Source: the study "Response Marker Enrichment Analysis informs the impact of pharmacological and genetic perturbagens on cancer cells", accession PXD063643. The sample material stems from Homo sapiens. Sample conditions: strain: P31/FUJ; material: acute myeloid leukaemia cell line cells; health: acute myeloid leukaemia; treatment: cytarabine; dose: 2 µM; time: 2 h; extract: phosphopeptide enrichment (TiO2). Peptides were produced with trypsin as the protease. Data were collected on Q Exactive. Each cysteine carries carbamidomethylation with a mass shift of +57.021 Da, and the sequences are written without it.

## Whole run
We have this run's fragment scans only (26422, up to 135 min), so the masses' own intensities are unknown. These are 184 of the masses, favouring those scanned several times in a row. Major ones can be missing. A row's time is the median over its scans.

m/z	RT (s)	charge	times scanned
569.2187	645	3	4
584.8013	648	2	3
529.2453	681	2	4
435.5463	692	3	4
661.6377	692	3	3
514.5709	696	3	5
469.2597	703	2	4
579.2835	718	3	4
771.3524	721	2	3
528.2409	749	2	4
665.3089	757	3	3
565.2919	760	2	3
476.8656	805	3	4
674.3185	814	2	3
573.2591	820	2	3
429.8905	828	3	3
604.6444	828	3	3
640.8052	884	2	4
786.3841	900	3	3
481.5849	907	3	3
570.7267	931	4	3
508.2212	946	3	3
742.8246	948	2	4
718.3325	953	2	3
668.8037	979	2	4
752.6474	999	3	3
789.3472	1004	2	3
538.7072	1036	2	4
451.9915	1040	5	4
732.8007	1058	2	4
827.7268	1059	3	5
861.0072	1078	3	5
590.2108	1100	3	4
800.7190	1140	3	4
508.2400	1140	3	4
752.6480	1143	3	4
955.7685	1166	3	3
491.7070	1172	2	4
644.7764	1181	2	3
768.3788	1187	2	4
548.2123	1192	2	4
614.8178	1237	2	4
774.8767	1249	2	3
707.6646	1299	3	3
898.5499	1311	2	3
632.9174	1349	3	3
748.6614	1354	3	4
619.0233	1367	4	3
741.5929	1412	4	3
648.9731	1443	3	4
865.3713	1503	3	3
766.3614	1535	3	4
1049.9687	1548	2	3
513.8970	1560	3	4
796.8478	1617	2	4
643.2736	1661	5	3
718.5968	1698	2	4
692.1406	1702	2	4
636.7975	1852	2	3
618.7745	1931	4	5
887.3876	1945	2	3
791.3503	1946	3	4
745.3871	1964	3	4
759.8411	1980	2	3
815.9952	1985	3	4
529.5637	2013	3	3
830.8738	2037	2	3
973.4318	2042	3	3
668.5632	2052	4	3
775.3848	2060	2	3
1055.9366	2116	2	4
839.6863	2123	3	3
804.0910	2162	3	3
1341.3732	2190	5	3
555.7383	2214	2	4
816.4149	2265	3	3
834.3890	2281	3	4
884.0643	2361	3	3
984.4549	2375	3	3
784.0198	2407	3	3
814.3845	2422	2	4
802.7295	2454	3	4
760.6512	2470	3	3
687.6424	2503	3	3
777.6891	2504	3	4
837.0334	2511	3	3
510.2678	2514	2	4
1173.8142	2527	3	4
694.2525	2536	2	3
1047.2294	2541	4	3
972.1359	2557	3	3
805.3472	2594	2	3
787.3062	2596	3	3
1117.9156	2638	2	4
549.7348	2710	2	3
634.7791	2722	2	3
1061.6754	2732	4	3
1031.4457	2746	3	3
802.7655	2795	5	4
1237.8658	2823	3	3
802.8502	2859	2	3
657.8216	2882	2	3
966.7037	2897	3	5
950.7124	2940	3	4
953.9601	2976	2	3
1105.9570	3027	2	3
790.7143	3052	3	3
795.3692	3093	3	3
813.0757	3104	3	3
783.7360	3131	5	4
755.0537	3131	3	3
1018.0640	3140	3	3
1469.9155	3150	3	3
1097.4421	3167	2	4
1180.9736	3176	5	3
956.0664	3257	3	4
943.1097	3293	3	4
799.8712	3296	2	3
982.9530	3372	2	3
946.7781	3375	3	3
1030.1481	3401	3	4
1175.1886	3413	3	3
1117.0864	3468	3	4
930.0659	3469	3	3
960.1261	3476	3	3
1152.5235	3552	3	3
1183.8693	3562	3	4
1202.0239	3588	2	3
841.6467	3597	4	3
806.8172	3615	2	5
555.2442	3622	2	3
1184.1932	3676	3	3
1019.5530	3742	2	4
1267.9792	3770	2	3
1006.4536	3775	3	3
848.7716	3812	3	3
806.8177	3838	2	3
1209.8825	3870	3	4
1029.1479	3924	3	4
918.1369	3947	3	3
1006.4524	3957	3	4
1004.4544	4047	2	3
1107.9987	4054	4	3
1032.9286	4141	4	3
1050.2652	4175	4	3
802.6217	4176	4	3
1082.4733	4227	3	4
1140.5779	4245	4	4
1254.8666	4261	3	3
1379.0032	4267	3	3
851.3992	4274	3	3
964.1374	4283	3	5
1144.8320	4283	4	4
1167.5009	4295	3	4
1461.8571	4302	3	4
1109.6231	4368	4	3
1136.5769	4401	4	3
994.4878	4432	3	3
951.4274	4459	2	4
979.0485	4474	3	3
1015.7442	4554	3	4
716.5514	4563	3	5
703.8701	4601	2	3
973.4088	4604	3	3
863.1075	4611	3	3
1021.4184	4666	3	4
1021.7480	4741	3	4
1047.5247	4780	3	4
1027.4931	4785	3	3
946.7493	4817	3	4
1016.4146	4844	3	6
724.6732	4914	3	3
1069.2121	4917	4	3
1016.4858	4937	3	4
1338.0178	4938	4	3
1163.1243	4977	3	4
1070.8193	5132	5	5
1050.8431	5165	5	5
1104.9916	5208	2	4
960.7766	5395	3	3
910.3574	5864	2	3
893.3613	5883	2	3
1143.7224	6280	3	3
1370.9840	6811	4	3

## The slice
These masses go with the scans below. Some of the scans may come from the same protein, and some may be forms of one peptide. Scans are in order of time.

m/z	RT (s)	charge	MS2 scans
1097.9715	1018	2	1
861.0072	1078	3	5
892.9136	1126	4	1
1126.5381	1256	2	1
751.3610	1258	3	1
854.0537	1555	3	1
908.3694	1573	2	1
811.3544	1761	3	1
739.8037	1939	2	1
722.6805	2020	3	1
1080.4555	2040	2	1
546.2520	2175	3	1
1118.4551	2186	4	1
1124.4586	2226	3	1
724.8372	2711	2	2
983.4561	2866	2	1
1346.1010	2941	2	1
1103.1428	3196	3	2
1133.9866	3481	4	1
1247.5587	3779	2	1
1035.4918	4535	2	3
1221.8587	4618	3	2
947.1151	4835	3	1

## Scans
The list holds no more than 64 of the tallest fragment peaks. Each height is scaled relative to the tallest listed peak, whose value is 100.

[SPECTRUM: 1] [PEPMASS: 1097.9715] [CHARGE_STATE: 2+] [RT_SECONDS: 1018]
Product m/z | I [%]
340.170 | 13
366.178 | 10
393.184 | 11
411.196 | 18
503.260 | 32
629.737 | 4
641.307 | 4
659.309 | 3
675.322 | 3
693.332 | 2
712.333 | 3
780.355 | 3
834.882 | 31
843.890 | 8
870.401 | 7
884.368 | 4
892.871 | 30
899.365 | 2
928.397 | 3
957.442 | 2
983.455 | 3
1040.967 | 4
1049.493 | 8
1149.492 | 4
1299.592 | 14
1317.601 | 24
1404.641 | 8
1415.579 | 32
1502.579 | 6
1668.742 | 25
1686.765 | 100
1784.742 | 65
Peptide call: GGPGAAPGGASPASSSSAASS[Phospho]PSSGR (confidence 0.75); GGPGAAPGGASPASSSSAAS[Phospho]SPSSGR (confidence 0.15); another sequence or form (confidence 0.10)
Same sequence; the site is what is uncertain.
Source protein: Krueppel-like factor 16 (KLF16, Q9BXK1)
Peaks accounted for, assuming the first: b6-H2O (393.184) | b6 (411.196) | y5 (503.260) | y7-H3PO4 (659.309) | b10-H2O (675.322) | b10 (693.332) | b11 (780.355) | y20-H3PO4^2+ (843.890) | y20-NH3^2+ (884.368) | y20^2+ (892.871) | y9 (899.365) | y21^2+ (928.397) | y24^2+ (1040.967) | y13-H3PO4 (1149.492) | y15-H3PO4 (1317.601) | y16-H3PO4 (1404.641) | y15 (1415.579) | y20-H3PO4 (1686.765) | y20 (1784.742)

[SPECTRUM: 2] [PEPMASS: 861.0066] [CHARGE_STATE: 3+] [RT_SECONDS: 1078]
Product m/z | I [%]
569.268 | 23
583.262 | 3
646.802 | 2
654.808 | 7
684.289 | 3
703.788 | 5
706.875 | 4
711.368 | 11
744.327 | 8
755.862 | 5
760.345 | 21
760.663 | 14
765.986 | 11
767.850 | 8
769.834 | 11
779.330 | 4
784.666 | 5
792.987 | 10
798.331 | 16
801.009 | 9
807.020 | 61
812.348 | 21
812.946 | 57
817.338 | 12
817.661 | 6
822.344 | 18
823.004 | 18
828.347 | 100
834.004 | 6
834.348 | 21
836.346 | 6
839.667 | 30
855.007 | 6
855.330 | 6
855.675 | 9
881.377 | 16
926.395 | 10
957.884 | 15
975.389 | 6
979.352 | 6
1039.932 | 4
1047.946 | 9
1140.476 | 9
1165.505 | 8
Peptide call: M[Oxidation]GPSGGEGMEPERRDS[Phospho]QDGSSYR (confidence 0.95)
Source protein: LIM and SH3 domain protein 1 (LASP1, Q14847)
Peaks accounted for: y5 (569.268) | y11-H3PO4^2+ (654.808) | y6 (684.289) | y11^2+ (703.788) | b14^2+ (744.327) | y13-H3PO4^2+ (767.850) | y21^3+ (792.987) | y7 (812.348) | p-H3PO4^3+ (828.347) | b16-H3PO4^2+ (836.346) | p-H2O^3+ (855.007) | p-NH3^3+ (855.330) | y14^2+ (881.377) | y16-H3PO4^2+ (926.395) | b18-H3PO4^2+ (957.884) | y16^2+ (975.389) | y8 (979.352) | y17^2+ (1039.932) | y19-H3PO4^2+ (1047.946) | y20^2+ (1140.476)

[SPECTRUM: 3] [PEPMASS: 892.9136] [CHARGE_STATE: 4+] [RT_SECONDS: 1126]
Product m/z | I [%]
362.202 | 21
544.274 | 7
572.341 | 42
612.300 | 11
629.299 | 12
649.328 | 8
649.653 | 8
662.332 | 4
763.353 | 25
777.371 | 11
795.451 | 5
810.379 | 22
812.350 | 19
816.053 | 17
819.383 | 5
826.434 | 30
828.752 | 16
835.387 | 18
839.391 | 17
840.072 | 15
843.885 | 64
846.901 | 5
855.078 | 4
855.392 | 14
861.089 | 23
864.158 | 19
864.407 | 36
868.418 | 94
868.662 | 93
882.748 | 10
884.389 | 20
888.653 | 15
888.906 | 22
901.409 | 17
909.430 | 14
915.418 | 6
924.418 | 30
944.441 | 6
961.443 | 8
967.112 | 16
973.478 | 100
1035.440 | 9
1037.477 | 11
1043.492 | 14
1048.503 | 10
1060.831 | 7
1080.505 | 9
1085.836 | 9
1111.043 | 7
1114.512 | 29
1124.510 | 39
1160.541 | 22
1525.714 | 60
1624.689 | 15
Peptide call: AQQNTDKDAAAHLQTSHKPSAEDAEGQS[Phospho]PLSQK (confidence 0.90)
Source protein: Nuclear receptor-binding factor 2 (NRBF2, Q96F24)
Peaks accounted for: y3 (362.202) | y5 (572.341) | b18^3+ (649.328) | y15-H3PO4^2+ (763.353) | b22^3+ (777.371) | y15^2+ (812.350) | y8-H3PO4 (826.434) | b24^3+ (839.391) | p-H3PO4^4+ (868.418) | p-H3PO4^4+ iso1 (868.662) | b8-NH3 (884.389) | p-NH3^4+ (888.653) | p-NH3^4+ iso1 (888.906) | b8 (901.409) | b17^2+ (909.430) | y8 (924.418) | b18^2+ (973.478) | y9-H2O (1035.440) | b10 (1043.492) | b11 (1114.512) | y10 (1124.510) | y15-H3PO4 (1525.714)

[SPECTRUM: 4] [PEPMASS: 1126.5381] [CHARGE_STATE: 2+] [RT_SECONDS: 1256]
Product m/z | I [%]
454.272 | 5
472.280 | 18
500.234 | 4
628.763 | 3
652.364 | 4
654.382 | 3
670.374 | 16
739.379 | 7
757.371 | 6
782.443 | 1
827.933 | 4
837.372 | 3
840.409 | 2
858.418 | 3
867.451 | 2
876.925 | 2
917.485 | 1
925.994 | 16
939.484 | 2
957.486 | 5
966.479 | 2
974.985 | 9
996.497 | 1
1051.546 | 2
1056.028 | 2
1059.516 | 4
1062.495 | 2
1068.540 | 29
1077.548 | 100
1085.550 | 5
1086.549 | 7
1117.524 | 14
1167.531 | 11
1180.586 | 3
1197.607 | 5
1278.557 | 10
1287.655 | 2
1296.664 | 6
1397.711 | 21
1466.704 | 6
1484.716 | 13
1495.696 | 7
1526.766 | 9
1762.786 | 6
Peptide call: SSEPVKETVQTTQS[Phospho]PTPVEK (confidence 0.98)
Source protein: SR-related and CTD-associated factor 8 (SCAF8, Q9UPN6)
Peaks accounted for: y4-H2O (454.272) | y4 (472.280) | b5 (500.234) | y6-H2O (652.364) | int. PVKETV (654.382) | y6 (670.374) | b7 (757.371) | y15-H3PO4^2+ (827.933) | y7 (837.372) | b8-H2O (840.409) | b8 (858.418) | y8-H3PO4 (867.451) | y15^2+ (876.925) | y17-H3PO4^2+ (925.994) | b9-H2O (939.484) | b9 (957.486) | y17-NH3^2+ (966.479) | y17^2+ (974.985) | p-H3PO4^2+ (1077.548) | b10 (1085.550) | p-H2O^2+ (1117.524) | y10 (1167.531) | y11-H3PO4 (1197.607) | y11-NH3 (1278.557) | b12 (1287.655) | y12-H3PO4 (1296.664) | b14-H3PO4 (1484.716) | y13 (1495.696) | y14-H3PO4 (1526.766) | b16-H2O (1762.786)

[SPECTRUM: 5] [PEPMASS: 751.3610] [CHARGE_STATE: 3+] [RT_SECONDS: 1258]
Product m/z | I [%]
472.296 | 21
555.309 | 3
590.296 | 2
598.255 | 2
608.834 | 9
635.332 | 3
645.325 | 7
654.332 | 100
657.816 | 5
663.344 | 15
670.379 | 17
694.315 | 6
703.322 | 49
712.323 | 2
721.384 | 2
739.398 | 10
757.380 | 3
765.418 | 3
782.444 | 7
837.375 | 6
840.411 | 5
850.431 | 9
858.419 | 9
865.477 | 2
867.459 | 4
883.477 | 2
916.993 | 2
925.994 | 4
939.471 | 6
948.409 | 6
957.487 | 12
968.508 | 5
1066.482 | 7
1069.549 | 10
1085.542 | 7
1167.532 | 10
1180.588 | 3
The same neutral mass as scan 4, at another charge and at about the same time. The peaks in common include scan 4's b7, b8, b9, b10, y6, y7 and y10.
Peptide call: SSEPVKETVQTTQS[Phospho]PTPVEK (confidence 0.85); another sequence or form (confidence 0.15)
Source protein: SR-related and CTD-associated factor 8 (SCAF8, Q9UPN6)
Peaks accounted for: y5-H2O (555.309) | y6 (670.379) | y7-H3PO4 (739.398) | b7 (757.380) | y7 (837.375) | b8-H2O (840.411) | b8 (858.419) | y8-H3PO4 (867.459) | y17-H3PO4^2+ (925.994) | b9-H2O (939.471) | y8-NH3 (948.409) | b9 (957.487) | y9-H3PO4 (968.508) | y9 (1066.482) | y10-H3PO4 (1069.549) | b10 (1085.542) | y10 (1167.532)

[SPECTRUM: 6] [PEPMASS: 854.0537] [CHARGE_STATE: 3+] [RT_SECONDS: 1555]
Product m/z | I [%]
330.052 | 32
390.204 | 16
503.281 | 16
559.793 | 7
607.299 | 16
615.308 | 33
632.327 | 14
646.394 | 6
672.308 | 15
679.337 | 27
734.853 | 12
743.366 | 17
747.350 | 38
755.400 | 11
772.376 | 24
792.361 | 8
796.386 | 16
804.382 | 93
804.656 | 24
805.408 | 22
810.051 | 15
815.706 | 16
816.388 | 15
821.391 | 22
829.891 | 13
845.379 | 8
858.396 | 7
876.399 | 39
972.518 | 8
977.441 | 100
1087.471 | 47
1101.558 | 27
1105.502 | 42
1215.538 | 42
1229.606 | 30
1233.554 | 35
Peptide call: KIEKFQS[Phospho]EEQQQTEDELQDK (confidence 0.99)
Source protein: Beta-casein (CSN2, P02666, Bos taurus), a common contaminant
Peaks accounted for: y3 (390.204) | y4 (503.281) | y5-NH3 (615.308) | y5 (632.327) | b5 (646.394) | y11-H2O^2+ (672.308) | b11-H3PO4^2+ (679.337) | b12-H3PO4^2+ (743.366) | y6 (747.350) | b12^2+ (792.361) | p-H3PO4^3+ (821.391) | y7-H2O (858.396) | y7 (876.399) | b8-H3PO4 (972.518) | y8 (977.441) | y9-H2O (1087.471) | b9-H3PO4 (1101.558) | y9 (1105.502) | y10-H2O (1215.538) | b10-H3PO4 (1229.606) | y10 (1233.554)

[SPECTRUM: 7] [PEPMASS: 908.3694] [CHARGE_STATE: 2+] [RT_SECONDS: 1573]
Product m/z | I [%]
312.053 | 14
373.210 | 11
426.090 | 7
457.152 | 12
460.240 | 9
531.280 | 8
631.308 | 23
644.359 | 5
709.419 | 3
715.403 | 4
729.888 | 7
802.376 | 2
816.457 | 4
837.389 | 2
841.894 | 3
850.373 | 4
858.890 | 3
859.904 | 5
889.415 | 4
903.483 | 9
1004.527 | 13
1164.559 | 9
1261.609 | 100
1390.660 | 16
Peptide call: S[Phospho]EEEPCTSTAIASPEK (confidence 0.99)
Source protein: Nucleolar protein 58 (NOP58, Q9Y2X3)
Peaks accounted for: y3 (373.210) | b3 (426.090) | b4-H3PO4 (457.152) | y4 (460.240) | y5 (531.280) | y12^2+ (631.308) | y6 (644.359) | y7 (715.403) | y8 (816.457) | y9 (903.483) | y10 (1004.527) | y11 (1164.559) | y12 (1261.609) | y13 (1390.660)

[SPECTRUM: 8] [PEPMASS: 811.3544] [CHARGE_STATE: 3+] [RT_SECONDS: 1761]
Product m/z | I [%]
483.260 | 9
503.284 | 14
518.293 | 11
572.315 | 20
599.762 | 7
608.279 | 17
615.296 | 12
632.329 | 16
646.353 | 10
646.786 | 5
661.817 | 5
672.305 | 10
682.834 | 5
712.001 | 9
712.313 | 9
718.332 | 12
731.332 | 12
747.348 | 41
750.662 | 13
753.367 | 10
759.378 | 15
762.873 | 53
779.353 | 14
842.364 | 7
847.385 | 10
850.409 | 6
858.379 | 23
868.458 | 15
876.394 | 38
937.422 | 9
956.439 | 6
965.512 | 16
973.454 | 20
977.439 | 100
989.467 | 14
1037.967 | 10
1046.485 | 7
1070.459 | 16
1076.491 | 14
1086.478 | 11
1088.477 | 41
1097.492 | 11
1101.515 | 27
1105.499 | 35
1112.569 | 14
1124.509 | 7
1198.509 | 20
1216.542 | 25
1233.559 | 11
Compared with scan 6, this peptide measures about 128.10 Da lighter. The peaks in common include scan 6's y4, y5, y6, y7, y8, y9 and y10. Moved by the same mass: that scan's b5 to 518.293 (b4 here).
Peptide call: IEKFQS[Phospho]EEQQQTEDELQDK (confidence 0.99)
Source protein: Beta-casein (CSN2, P02666, Bos taurus), a common contaminant
Peaks accounted for: y4 (503.284) | b4 (518.293) | y10-H2O^2+ (608.279) | y5-NH3 (615.296) | y5 (632.329) | b5 (646.353) | y11-H2O^2+ (672.305) | y6 (747.348) | y7-H2O (858.379) | y7 (876.394) | b8-H3PO4 (973.454) | y8 (977.439) | y17-H3PO4^2+ (1046.485) | y9-NH3 (1088.477) | b9-H3PO4 (1101.515) | y9 (1105.499) | y10-NH3 (1216.542) | y10 (1233.559)

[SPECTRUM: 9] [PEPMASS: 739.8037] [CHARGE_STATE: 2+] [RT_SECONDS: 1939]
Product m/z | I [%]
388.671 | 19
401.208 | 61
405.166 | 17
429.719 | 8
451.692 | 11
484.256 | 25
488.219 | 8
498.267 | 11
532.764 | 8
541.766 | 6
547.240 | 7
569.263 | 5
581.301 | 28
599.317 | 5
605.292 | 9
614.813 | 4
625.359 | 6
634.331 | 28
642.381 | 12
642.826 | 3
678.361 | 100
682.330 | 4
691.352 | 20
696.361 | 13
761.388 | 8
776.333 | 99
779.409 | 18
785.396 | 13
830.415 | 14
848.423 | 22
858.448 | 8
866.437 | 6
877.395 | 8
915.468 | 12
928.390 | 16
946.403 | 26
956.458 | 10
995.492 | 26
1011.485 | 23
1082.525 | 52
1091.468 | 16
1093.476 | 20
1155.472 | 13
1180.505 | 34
Peptide call: VTSFS[Phospho]TPPT[Phospho]PER (confidence 0.80); VTS[Phospho]FSTPPT[Phospho]PER (confidence 0.15)
Same sequence; the site is what is uncertain.
Source protein: Uncharacterized protein KIAA0930 (KIAA0930, Q6ICG6)
Peaks accounted for, assuming the first: y6^2+ (388.671) | y3 (401.208) | y4-H3PO4 (484.256) | y9-H3PO4^2+ (547.240) | y5-H3PO4 (581.301) | b6-H3PO4 (605.292) | y6-H3PO4 (678.361) | y6 (776.333) | y7-H3PO4 (779.409) | y7 (877.395) | y8-H3PO4 (946.403) | y9-H3PO4 (1093.476) | y10-H3PO4 (1180.505)

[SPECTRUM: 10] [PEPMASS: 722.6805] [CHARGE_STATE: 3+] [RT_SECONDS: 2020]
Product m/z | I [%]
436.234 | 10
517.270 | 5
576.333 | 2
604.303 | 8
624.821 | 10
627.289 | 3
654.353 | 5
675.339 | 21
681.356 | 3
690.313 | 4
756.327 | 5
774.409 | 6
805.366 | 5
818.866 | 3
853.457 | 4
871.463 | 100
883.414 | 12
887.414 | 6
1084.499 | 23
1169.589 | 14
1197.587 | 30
Peptide call: S[Phospho]SRGQEEISGALPVASPASSR (confidence 0.40); SS[Phospho]RGQEEISGALPVASPASSR (confidence 0.30); SSRGQEEIS[Phospho]GALPVASPASSR (confidence 0.20)
Same sequence; the site is what is uncertain.
Source protein: Methionine synthase reductase (MTRR, Q9UBK8)
Peaks accounted for, assuming the first: y9^2+ (436.234) | y5 (517.270) | y6 (604.303) | b6-H3PO4 (627.289) | y7 (675.339) | b7-H3PO4 (756.327) | y8 (774.409) | y9-H2O (853.457) | y9 (871.463) | b11-H3PO4 (1084.499) | b12-H3PO4 (1197.587)

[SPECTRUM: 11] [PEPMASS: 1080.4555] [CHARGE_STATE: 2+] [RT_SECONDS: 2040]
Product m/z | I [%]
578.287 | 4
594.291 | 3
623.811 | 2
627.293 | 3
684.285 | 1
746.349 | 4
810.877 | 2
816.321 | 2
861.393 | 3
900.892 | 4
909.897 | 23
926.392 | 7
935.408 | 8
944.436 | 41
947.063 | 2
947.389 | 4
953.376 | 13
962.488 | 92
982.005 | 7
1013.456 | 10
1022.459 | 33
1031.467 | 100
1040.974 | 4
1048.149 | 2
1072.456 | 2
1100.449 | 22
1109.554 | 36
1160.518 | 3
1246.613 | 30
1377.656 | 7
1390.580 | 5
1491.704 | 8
Peptide call: SSPS[Phospho]TENMHFPSSISSQTR (confidence 0.60); S[Phospho]SPSTENMHFPSSISSQTR (confidence 0.15); SS[Phospho]PSTENMHFPSSISSQTR (confidence 0.15)
Same sequence; the site is what is uncertain.
Source protein: C-myc promoter-binding protein (DENND4A, Q7Z401)
Peaks accounted for, assuming the first: y5 (578.287) | y11^2+ (623.811) | y13^2+ (746.349) | y14^2+ (810.877) | b8-H3PO4 (816.321) | y15^2+ (861.393) | y17-H3PO4^2+ (944.436) | b9-H3PO4 (953.376) | y9 (962.488) | p-H3PO4^2+ (1031.467) | b10-H3PO4 (1100.449) | y10 (1109.554) | y11 (1246.613) | y12 (1377.656) | y13 (1491.704)

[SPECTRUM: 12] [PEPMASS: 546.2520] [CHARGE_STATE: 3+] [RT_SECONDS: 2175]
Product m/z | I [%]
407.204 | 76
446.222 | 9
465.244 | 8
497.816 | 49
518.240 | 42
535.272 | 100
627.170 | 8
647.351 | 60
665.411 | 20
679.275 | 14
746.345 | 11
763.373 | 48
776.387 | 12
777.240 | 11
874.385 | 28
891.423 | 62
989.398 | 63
Peptide call: LVHDS[Phospho]LEDLQMTR (confidence 0.99)
Source protein: Polyamine-transporting ATPase 13A3 (ATP13A3, Q9H7F0)
Peaks accounted for: y3 (407.204) | b8-H3PO4^2+ (446.222) | b4 (465.244) | y4-NH3 (518.240) | y4 (535.272) | b6-H3PO4 (647.351) | y6-NH3 (746.345) | y6 (763.373) | b7-H3PO4 (776.387) | b7 (874.385) | b8-H3PO4 (891.423) | b8 (989.398)

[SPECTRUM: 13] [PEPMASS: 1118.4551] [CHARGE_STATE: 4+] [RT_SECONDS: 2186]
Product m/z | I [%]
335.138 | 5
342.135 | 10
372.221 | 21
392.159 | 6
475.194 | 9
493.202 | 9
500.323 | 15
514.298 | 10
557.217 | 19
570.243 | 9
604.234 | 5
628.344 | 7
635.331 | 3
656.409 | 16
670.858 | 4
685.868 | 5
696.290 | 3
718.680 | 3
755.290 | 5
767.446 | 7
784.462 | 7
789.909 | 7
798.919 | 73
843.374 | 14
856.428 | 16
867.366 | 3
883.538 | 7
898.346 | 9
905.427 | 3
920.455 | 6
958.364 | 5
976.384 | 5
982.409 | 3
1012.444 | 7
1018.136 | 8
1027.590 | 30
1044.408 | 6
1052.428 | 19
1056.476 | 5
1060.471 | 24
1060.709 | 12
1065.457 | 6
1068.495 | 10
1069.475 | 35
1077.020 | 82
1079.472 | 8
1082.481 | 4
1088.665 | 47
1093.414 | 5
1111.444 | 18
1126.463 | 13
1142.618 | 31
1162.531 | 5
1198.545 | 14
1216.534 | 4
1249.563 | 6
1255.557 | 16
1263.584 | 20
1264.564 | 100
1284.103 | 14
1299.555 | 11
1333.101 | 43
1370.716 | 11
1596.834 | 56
Peptide call: EPGS[Phospho]GTESDTS[Phospho]PDFHNQENEPSQEDPEDLDGSVQGVKPQK (confidence 0.25); EPGSGTES[Phospho]DTS[Phospho]PDFHNQENEPSQEDPEDLDGSVQGVKPQK (confidence 0.20); EPGSGT[Phospho]ESDTS[Phospho]PDFHNQENEPSQEDPEDLDGSVQGVKPQK (confidence 0.15); EPGSGTESDT[Phospho]S[Phospho]PDFHNQENEPSQEDPEDLDGSVQGVKPQK (confidence 0.10); another sequence or form (confidence 0.30)
Same sequence; the site is what is uncertain.
Source protein: Chromatin modification-related protein MEAF6 (MEAF6, Q9HAF1), if the peptide is right
Peaks accounted for, assuming the first: y3 (372.221) | y4 (500.323) | y10^2+ (514.298) | int. PSQED (557.217) | int. PEDLD (570.243) | y12^2+ (628.344) | y6 (656.409) | y13^2+ (685.868) | y7-NH3 (767.446) | y7 (784.462) | y15-H2O^2+ (789.909) | y15^2+ (798.919) | y16^2+ (856.428) | y8 (883.538) | y10 (1027.590) | y20-NH3^2+ (1068.495) | y20^2+ (1077.020) | y11 (1142.618) | y22^2+ (1198.545) | y13 (1370.716) | y15 (1596.834)

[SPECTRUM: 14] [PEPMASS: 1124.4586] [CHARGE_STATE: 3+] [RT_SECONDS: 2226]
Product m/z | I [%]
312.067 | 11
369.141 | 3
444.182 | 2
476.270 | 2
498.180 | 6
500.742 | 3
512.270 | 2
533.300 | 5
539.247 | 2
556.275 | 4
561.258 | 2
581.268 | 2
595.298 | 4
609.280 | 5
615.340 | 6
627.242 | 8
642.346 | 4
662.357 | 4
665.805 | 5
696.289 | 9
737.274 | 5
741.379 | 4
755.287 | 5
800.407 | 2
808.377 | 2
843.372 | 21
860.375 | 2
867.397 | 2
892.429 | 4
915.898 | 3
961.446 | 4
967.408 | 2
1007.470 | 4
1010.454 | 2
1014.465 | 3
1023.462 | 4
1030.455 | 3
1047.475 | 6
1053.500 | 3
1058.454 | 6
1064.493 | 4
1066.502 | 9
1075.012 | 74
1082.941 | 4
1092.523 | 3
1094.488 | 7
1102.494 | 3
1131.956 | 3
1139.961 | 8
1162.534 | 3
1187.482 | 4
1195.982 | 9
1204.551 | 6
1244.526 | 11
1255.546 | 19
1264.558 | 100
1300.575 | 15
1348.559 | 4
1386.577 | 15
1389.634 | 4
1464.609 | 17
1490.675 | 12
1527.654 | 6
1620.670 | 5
Peptide call: STGVSFWTQDS[Phospho]DENEQEQQSDTEEGSNKK picked at isotope +1 (confidence 0.50); STGVS[Phospho]FWTQDSDENEQEQQSDTEEGSNKK picked at isotope +1 (confidence 0.15); STGVSFWTQDSDENEQEQQS[Phospho]DTEEGSNKK picked at isotope +1 (confidence 0.10); STGVSFWT[Phospho]QDSDENEQEQQSDTEEGSNKK picked at isotope +1 (confidence 0.05); another sequence or form (confidence 0.20)
Same sequence; the site is what is uncertain.
Source protein: Protein phosphatase 1 regulatory subunit 12A (PPP1R12A, O14974)
Peaks accounted for, assuming the first: y5 (533.300) | b6-H2O (561.258) | y15-NH3^2+ (860.375) | y8 (892.429) | y9 (1007.470) | y10 (1094.488) | y20-H3PO4^2+ (1139.961) | y11-H2O (1204.551) | y25-H3PO4^2+ (1464.609)

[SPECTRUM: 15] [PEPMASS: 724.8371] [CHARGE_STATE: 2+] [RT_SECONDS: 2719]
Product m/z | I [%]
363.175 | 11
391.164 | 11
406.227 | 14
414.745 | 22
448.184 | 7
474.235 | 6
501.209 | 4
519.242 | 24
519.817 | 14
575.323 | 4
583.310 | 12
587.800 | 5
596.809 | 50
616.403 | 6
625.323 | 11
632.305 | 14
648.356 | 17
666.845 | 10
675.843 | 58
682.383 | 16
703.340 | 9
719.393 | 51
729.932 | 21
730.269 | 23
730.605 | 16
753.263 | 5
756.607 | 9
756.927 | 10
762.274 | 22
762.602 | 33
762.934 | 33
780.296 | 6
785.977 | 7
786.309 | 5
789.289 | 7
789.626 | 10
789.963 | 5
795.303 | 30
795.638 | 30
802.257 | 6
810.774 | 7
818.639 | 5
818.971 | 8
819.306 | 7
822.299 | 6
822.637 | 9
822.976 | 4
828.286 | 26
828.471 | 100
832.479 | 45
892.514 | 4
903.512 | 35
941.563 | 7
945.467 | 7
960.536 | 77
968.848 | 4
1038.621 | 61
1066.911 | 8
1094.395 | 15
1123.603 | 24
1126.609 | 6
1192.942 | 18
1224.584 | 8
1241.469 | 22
Peptide call: TGS[Phospho]YGALAEITASK (confidence 0.80); T[Phospho]GSYGALAEITASK (confidence 0.20)
Same sequence; the site is what is uncertain.
Source protein: Protein phosphatase 1 regulatory subunit 12A (PPP1R12A, O14974)
Peaks accounted for, assuming the first: b4-H3PO4 (391.164) | y4 (406.227) | b5-H3PO4 (448.184) | y12-H3PO4^2+ (596.809) | y13-H3PO4^2+ (625.323) | b7-H3PO4 (632.305) | y6 (648.356) | p-H3PO4^2+ (675.843) | b8-H3PO4 (703.340) | y7 (719.393) | y8 (832.479) | y9 (903.512) | b10-H3PO4 (945.467) | y10 (960.536) | y11 (1123.603)

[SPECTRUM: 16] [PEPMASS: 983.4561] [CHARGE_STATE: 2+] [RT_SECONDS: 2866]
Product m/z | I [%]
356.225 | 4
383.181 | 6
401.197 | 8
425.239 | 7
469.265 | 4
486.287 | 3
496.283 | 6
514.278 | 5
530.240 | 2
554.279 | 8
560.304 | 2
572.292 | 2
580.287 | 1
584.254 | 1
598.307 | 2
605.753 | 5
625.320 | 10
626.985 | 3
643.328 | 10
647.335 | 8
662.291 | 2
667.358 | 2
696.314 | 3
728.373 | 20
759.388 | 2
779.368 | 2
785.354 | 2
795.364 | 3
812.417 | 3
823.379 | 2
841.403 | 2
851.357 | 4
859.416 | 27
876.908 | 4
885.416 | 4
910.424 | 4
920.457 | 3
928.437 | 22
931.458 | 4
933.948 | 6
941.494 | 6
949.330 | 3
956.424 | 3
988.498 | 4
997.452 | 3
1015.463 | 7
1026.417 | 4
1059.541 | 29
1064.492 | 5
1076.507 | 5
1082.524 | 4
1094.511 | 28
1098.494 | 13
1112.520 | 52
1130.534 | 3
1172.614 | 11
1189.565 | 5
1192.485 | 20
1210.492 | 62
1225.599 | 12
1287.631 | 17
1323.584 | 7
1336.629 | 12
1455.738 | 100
Peptide call: ASLELELPSS[Phospho]PDSTGGTPK (confidence 0.98)
Source protein: Teashirt homolog 3 (TSHZ3, Q63HK5)
Peaks accounted for: b4 (401.197) | b5-H2O (496.283) | b5 (514.278) | y6 (560.304) | y12^2+ (605.753) | b6-H2O (625.320) | b6 (643.328) | y7 (647.335) | y13^2+ (662.291) | y9-H2O (841.403) | y9 (859.416) | y10-H3PO4 (928.437) | y11-H3PO4 (1015.463) | y10 (1026.417) | y12-H3PO4 (1112.520) | y12-H2O (1192.485) | y12 (1210.492) | y13-H3PO4 (1225.599) | y13 (1323.584)

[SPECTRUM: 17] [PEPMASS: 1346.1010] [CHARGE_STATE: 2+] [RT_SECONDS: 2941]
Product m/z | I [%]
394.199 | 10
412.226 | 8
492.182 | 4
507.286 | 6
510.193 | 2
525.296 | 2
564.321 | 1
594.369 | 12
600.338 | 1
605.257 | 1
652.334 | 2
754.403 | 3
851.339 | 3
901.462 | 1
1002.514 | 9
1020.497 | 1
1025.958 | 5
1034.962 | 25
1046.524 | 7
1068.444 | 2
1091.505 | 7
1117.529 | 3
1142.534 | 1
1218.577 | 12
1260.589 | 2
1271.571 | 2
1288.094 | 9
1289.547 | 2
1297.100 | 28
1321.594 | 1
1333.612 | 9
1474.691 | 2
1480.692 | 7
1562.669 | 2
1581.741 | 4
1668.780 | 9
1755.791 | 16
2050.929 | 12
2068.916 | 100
Peptide call: S[Phospho]LQTLPTDSSTFDTDTFCPPRPK (confidence 0.90); SLQT[Phospho]LPTDSSTFDTDTFCPPRPK (confidence 0.10)
Same sequence; the site is what is uncertain.
Source protein: Mitochondrial dynamics protein MIEF1 (MIEF1, Q9NQG6)
Peaks accounted for, assuming the first: b4-H2O (492.182) | b4 (510.193) | b5-H3PO4 (525.296) | y5 (594.369) | y6 (754.403) | y7 (901.462) | y8 (1002.514) | y18-H2O^2+ (1025.958) | y18^2+ (1034.962) | y19^2+ (1091.505) | y9 (1117.529) | y10 (1218.577) | p-H3PO4^2+ (1297.100) | y11 (1333.612) | y12 (1480.692) | y13 (1581.741) | y15 (1755.791) | y18 (2068.916)

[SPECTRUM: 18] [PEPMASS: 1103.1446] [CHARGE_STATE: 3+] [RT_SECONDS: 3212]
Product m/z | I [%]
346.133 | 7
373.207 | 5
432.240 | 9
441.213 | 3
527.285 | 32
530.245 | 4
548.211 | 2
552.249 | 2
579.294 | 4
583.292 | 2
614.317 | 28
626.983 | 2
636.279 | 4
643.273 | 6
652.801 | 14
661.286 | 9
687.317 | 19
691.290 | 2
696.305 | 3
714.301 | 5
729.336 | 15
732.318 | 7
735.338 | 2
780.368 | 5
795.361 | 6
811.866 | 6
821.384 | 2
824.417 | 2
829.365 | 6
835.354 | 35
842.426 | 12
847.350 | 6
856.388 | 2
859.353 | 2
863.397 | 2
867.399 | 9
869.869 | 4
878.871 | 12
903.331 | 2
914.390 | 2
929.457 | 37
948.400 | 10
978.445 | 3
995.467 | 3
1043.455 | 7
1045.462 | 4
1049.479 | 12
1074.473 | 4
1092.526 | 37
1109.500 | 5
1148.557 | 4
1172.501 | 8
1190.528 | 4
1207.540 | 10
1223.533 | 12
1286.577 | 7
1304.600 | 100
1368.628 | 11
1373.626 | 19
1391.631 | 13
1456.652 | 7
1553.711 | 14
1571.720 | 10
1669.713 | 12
Peptide call: ALSEEM[Oxidation]ADTLEEGSASPTS[Phospho]PDYSLDSPGPEK picked at isotope +1 (confidence 0.80); ALSEEM[Oxidation]ADTLEEGSASPT[Phospho]SPDYSLDSPGPEK picked at isotope +1 (confidence 0.05); another sequence or form (confidence 0.15)
Same sequence; the site is what is uncertain.
Source protein: SAM and SH3 domain-containing protein 3 (SASH3, O75995)
Peaks accounted for, assuming the first: y3 (373.207) | y5 (527.285) | b5 (530.245) | y6 (614.317) | y12^2+ (652.801) | y13-H3PO4^2+ (687.317) | int. PDYSLD (691.290) | y7 (729.336) | y8-H2O (824.417) | y15^2+ (835.354) | y8 (842.426) | y16-H2O^2+ (869.869) | y16^2+ (878.871) | y17^2+ (914.390) | y9 (929.457) | y10 (1092.526) | y11-NH3 (1190.528) | y11 (1207.540) | y12-H2O (1286.577) | y12 (1304.600) | y13-H3PO4 (1373.626) | y15-H3PO4 (1571.720) | y15 (1669.713)

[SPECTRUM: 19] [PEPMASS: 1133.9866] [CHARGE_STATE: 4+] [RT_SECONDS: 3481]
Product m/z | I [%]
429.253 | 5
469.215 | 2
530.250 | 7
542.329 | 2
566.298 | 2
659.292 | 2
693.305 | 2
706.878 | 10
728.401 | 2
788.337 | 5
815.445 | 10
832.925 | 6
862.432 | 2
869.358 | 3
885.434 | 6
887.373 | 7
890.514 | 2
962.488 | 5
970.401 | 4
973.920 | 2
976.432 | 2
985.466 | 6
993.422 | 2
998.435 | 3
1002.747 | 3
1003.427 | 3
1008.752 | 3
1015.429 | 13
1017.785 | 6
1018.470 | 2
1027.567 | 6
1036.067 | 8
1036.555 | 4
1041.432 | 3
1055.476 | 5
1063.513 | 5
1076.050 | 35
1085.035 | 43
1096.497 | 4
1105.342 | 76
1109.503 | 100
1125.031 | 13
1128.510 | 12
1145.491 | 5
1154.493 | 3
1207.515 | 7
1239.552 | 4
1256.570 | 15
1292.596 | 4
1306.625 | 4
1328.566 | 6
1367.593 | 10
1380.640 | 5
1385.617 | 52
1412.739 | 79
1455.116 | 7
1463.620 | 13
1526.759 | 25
Peptide call: ENSRPMGDQIQEPES[Phospho]EHGS[Phospho]EPDFLHNPQMQISWLGQPK (confidence 0.90)
Source protein: Cohesin subunit SA-1 (STAG1, Q8WVM7)
Peaks accounted for: y4 (429.253) | b4-H2O (469.215) | y5 (542.329) | b12^2+ (693.305) | y12^2+ (706.878) | y6 (728.401) | y7 (815.445) | b8-H2O (869.358) | b8 (887.373) | y16^2+ (962.488) | b17-H3PO4^2+ (973.920) | b9 (1015.429) | p-H3PO4^4+ (1109.503) | b10 (1128.510) | b11-NH3 (1239.552) | b11 (1256.570) | b12-H2O (1367.593) | b12 (1385.617) | y12 (1412.739) | b25-H3PO4^2+ (1455.116) | y13 (1526.759)

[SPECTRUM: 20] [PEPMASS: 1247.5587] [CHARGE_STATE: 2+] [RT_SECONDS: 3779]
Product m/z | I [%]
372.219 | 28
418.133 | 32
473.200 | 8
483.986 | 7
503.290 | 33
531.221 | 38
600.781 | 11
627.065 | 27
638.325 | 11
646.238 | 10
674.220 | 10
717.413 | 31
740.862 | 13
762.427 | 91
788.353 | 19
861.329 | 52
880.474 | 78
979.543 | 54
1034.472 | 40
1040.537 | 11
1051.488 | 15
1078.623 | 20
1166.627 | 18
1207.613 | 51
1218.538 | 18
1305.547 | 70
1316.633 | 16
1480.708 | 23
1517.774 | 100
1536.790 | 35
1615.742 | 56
Peptide call: NSITDS[Phospho]QMDDVEVVYTIDIQK picked at isotope +1 (confidence 0.35); NS[Phospho]ITDSQMDDVEVVYTIDIQK picked at isotope +1 (confidence 0.30); NSIT[Phospho]DSQMDDVEVVYTIDIQK picked at isotope +1 (confidence 0.20)
Same sequence; the site is what is uncertain.
Source protein: BRCA1-A complex subunit Abraxas 1 (ABRAXAS1, Q6UWZ7)
Peaks accounted for, assuming the first: y4 (503.290) | y6 (717.413) | y7 (880.474) | y8 (979.543) | y9 (1078.623) | y13 (1536.790)

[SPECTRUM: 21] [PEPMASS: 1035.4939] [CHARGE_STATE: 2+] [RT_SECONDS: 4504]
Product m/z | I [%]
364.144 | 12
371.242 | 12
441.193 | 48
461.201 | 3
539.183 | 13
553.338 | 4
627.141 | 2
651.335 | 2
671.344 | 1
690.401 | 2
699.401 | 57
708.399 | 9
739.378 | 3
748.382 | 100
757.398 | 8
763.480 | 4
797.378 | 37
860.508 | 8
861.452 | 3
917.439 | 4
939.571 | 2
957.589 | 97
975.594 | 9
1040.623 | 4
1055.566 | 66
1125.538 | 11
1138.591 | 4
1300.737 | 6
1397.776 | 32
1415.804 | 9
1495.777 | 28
Peptide call: SFELPPYT[Phospho]PPPILS[Phospho]PVR (confidence 0.99)
Source protein: Mitotic deacetylase-associated SANT domain protein (MIDEAS, Q6PJG2)
Peaks accounted for: b3 (364.144) | y3 (371.242) | y5-H3PO4 (553.338) | y5 (651.335) | b6 (671.344) | y13-H3PO4^2+ (748.382) | y7-H3PO4 (763.480) | y13^2+ (797.378) | y7 (861.452) | b8-H3PO4 (917.439) | y9-H3PO4 (957.589) | y9 (1055.566) | y10-H3PO4 (1138.591) | y13-H3PO4 (1495.777)

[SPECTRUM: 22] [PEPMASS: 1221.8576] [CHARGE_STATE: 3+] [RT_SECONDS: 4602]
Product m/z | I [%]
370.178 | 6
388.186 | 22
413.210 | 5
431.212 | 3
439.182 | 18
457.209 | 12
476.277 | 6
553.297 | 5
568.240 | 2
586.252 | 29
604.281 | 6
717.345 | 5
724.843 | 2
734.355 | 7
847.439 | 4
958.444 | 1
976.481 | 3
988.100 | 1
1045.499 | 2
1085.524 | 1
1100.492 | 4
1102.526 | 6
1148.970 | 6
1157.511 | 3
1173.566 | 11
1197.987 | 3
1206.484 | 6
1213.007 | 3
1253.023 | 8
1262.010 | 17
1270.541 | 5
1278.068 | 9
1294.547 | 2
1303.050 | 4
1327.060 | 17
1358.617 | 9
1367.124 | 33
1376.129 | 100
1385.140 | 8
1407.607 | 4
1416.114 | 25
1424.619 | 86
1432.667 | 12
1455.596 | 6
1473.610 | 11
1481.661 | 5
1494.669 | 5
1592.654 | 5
Peptide call: [Acetyl]-MITSELPVLQDSTNETTAHS[Phospho]DAGS[Phospho]ELEETEVK (confidence 0.30); [Acetyl]-MITSELPVLQDS[Phospho]TNETTAHSDAGS[Phospho]ELEETEVK (confidence 0.25); [Acetyl]-MITSELPVLQDSTNET[Phospho]TAHSDAGS[Phospho]ELEETEVK (confidence 0.15); [Acetyl]-MITSELPVLQDSTNETT[Phospho]AHSDAGS[Phospho]ELEETEVK (confidence 0.10); another sequence or form (confidence 0.20)
Same sequence; the site is what is uncertain.
Source protein: Cohesin subunit SA-1 (STAG1, Q8WVM7)
Peaks accounted for, assuming the first: b3-H2O (370.178) | b3 (388.186) | int. ITSE (431.212) | b4-H2O (457.209) | y4 (476.277) | int. PVLQD (553.297) | b5-H2O (586.252) | b6 (717.345) | y6 (734.355) | y7 (847.439) | y8 (976.481) | y9-H3PO4 (1045.499) | y10-H3PO4 (1102.526) | y21-H3PO4^2+ (1148.970) | y11-H3PO4 (1173.566) | y22-H3PO4^2+ (1206.484) | y24-H3PO4^2+ (1327.060) | y13-H3PO4 (1455.596) | y27-H3PO4^2+ (1481.661) | y14-H3PO4 (1592.654)

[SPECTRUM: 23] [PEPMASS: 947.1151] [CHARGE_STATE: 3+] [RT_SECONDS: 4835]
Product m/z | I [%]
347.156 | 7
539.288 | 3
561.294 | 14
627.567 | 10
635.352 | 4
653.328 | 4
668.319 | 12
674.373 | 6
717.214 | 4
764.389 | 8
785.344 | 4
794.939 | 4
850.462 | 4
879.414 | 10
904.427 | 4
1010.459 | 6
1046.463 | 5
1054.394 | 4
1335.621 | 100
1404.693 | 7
Peptide call: LPPLNSDIGGSS[Phospho]ANVPDLMDEFIAER picked at isotope +2 (confidence 0.25); LPPLNSDIGGS[Phospho]SANVPDLMDEFIAER picked at isotope +2 (confidence 0.25); LPPLNS[Phospho]DIGGSSANVPDLMDEFIAER picked at isotope +2 (confidence 0.05); another sequence or form (confidence 0.45)
Same sequence; the site is what is uncertain.
Source protein: Ral GTPase-activating protein subunit alpha-1 (RALGAPA1, Q6GYQ0), if the peptide is right
Peaks accounted for, assuming the first: y5 (635.352) | y11^2+ (668.319) | y6 (764.389) | b8 (850.462) | y7 (879.414) | y8 (1010.459) | y11 (1335.621) | b15-H3PO4 (1404.693)

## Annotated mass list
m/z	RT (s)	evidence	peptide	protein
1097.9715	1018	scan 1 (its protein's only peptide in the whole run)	GGPGAAPGGASPASSSSAASS[Phospho]PSSGR (site uncertain)	KLF16 (rests on one peptide)
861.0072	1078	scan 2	M[Oxidation]GPSGGEGMEPERRDS[Phospho]QDGSSYR	LASP1
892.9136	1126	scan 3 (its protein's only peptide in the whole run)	AQQNTDKDAAAHLQTSHKPSAEDAEGQS[Phospho]PLSQK	NRBF2 (rests on one peptide)
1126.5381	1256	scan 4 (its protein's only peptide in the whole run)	SSEPVKETVQTTQS[Phospho]PTPVEK	SCAF8 (rests on one peptide)
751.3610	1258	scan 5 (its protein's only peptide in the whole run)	SSEPVKETVQTTQS[Phospho]PTPVEK	SCAF8 (rests on one peptide)
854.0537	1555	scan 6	KIEKFQS[Phospho]EEQQQTEDELQDK	CSN2 of Bos taurus, a contaminant
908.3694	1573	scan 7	S[Phospho]EEEPCTSTAIASPEK	NOP58
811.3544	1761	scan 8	IEKFQS[Phospho]EEQQQTEDELQDK	CSN2 of Bos taurus, a contaminant
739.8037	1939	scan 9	VTSFS[Phospho]TPPT[Phospho]PER (site uncertain)	KIAA0930
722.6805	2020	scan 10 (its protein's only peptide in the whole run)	S[Phospho]SRGQEEISGALPVASPASSR (site uncertain)	MTRR (rests on one peptide)
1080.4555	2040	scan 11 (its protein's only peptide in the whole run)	SSPS[Phospho]TENMHFPSSISSQTR (site uncertain)	DENND4A (rests on one peptide)
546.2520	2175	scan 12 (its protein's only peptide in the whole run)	LVHDS[Phospho]LEDLQMTR	ATP13A3 (rests on one peptide)
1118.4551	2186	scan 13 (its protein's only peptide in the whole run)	EPGS[Phospho]GTESDTS[Phospho]PDFHNQENEPSQEDPEDLDGSVQGVKPQK (only a guess)	MEAF6, if the peptide is right (rests on one peptide)
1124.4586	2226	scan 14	STGVSFWTQDS[Phospho]DENEQEQQSDTEEGSNKK picked at isotope +1 (site uncertain)	PPP1R12A
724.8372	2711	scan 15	TGS[Phospho]YGALAEITASK (site uncertain)	PPP1R12A
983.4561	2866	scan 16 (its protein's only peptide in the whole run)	ASLELELPSS[Phospho]PDSTGGTPK	TSHZ3 (rests on one peptide)
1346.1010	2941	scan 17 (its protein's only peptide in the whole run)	S[Phospho]LQTLPTDSSTFDTDTFCPPRPK (site uncertain)	MIEF1 (rests on one peptide)
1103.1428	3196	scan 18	ALSEEM[Oxidation]ADTLEEGSASPTS[Phospho]PDYSLDSPGPEK picked at isotope +1 (site uncertain)	SASH3
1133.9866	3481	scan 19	ENSRPMGDQIQEPES[Phospho]EHGS[Phospho]EPDFLHNPQMQISWLGQPK	STAG1
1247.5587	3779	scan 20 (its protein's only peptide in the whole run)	NSITDS[Phospho]QMDDVEVVYTIDIQK picked at isotope +1 (site uncertain)	ABRAXAS1 (rests on one peptide)
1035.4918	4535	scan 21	SFELPPYT[Phospho]PPPILS[Phospho]PVR	MIDEAS
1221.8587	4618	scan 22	[Acetyl]-MITSELPVLQDSTNETTAHS[Phospho]DAGS[Phospho]ELEETEVK (site uncertain)	STAG1
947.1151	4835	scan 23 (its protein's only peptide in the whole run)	LPPLNSDIGGSS[Phospho]ANVPDLMDEFIAER picked at isotope +2 (only a guess)	RALGAPA1, if the peptide is right (rests on one peptide)

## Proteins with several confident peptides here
- Scans 6 and 8: 2 peptides of Beta-casein (CSN2, P02666, Bos taurus), a common contaminant. These scans cover residues 44-63 of its 224 residues.
- Scans 14 and 15: 2 peptides of Protein phosphatase 1 regulatory subunit 12A (PPP1R12A, O14974). These scans cover residues 443-456 and 852-880 of its 1030 residues.
- Scans 19 and 22: 2 peptides of Cohesin subunit SA-1 (STAG1, Q8WVM7). These scans cover residues 1-32 and 1124-1161 of its 1258 residues.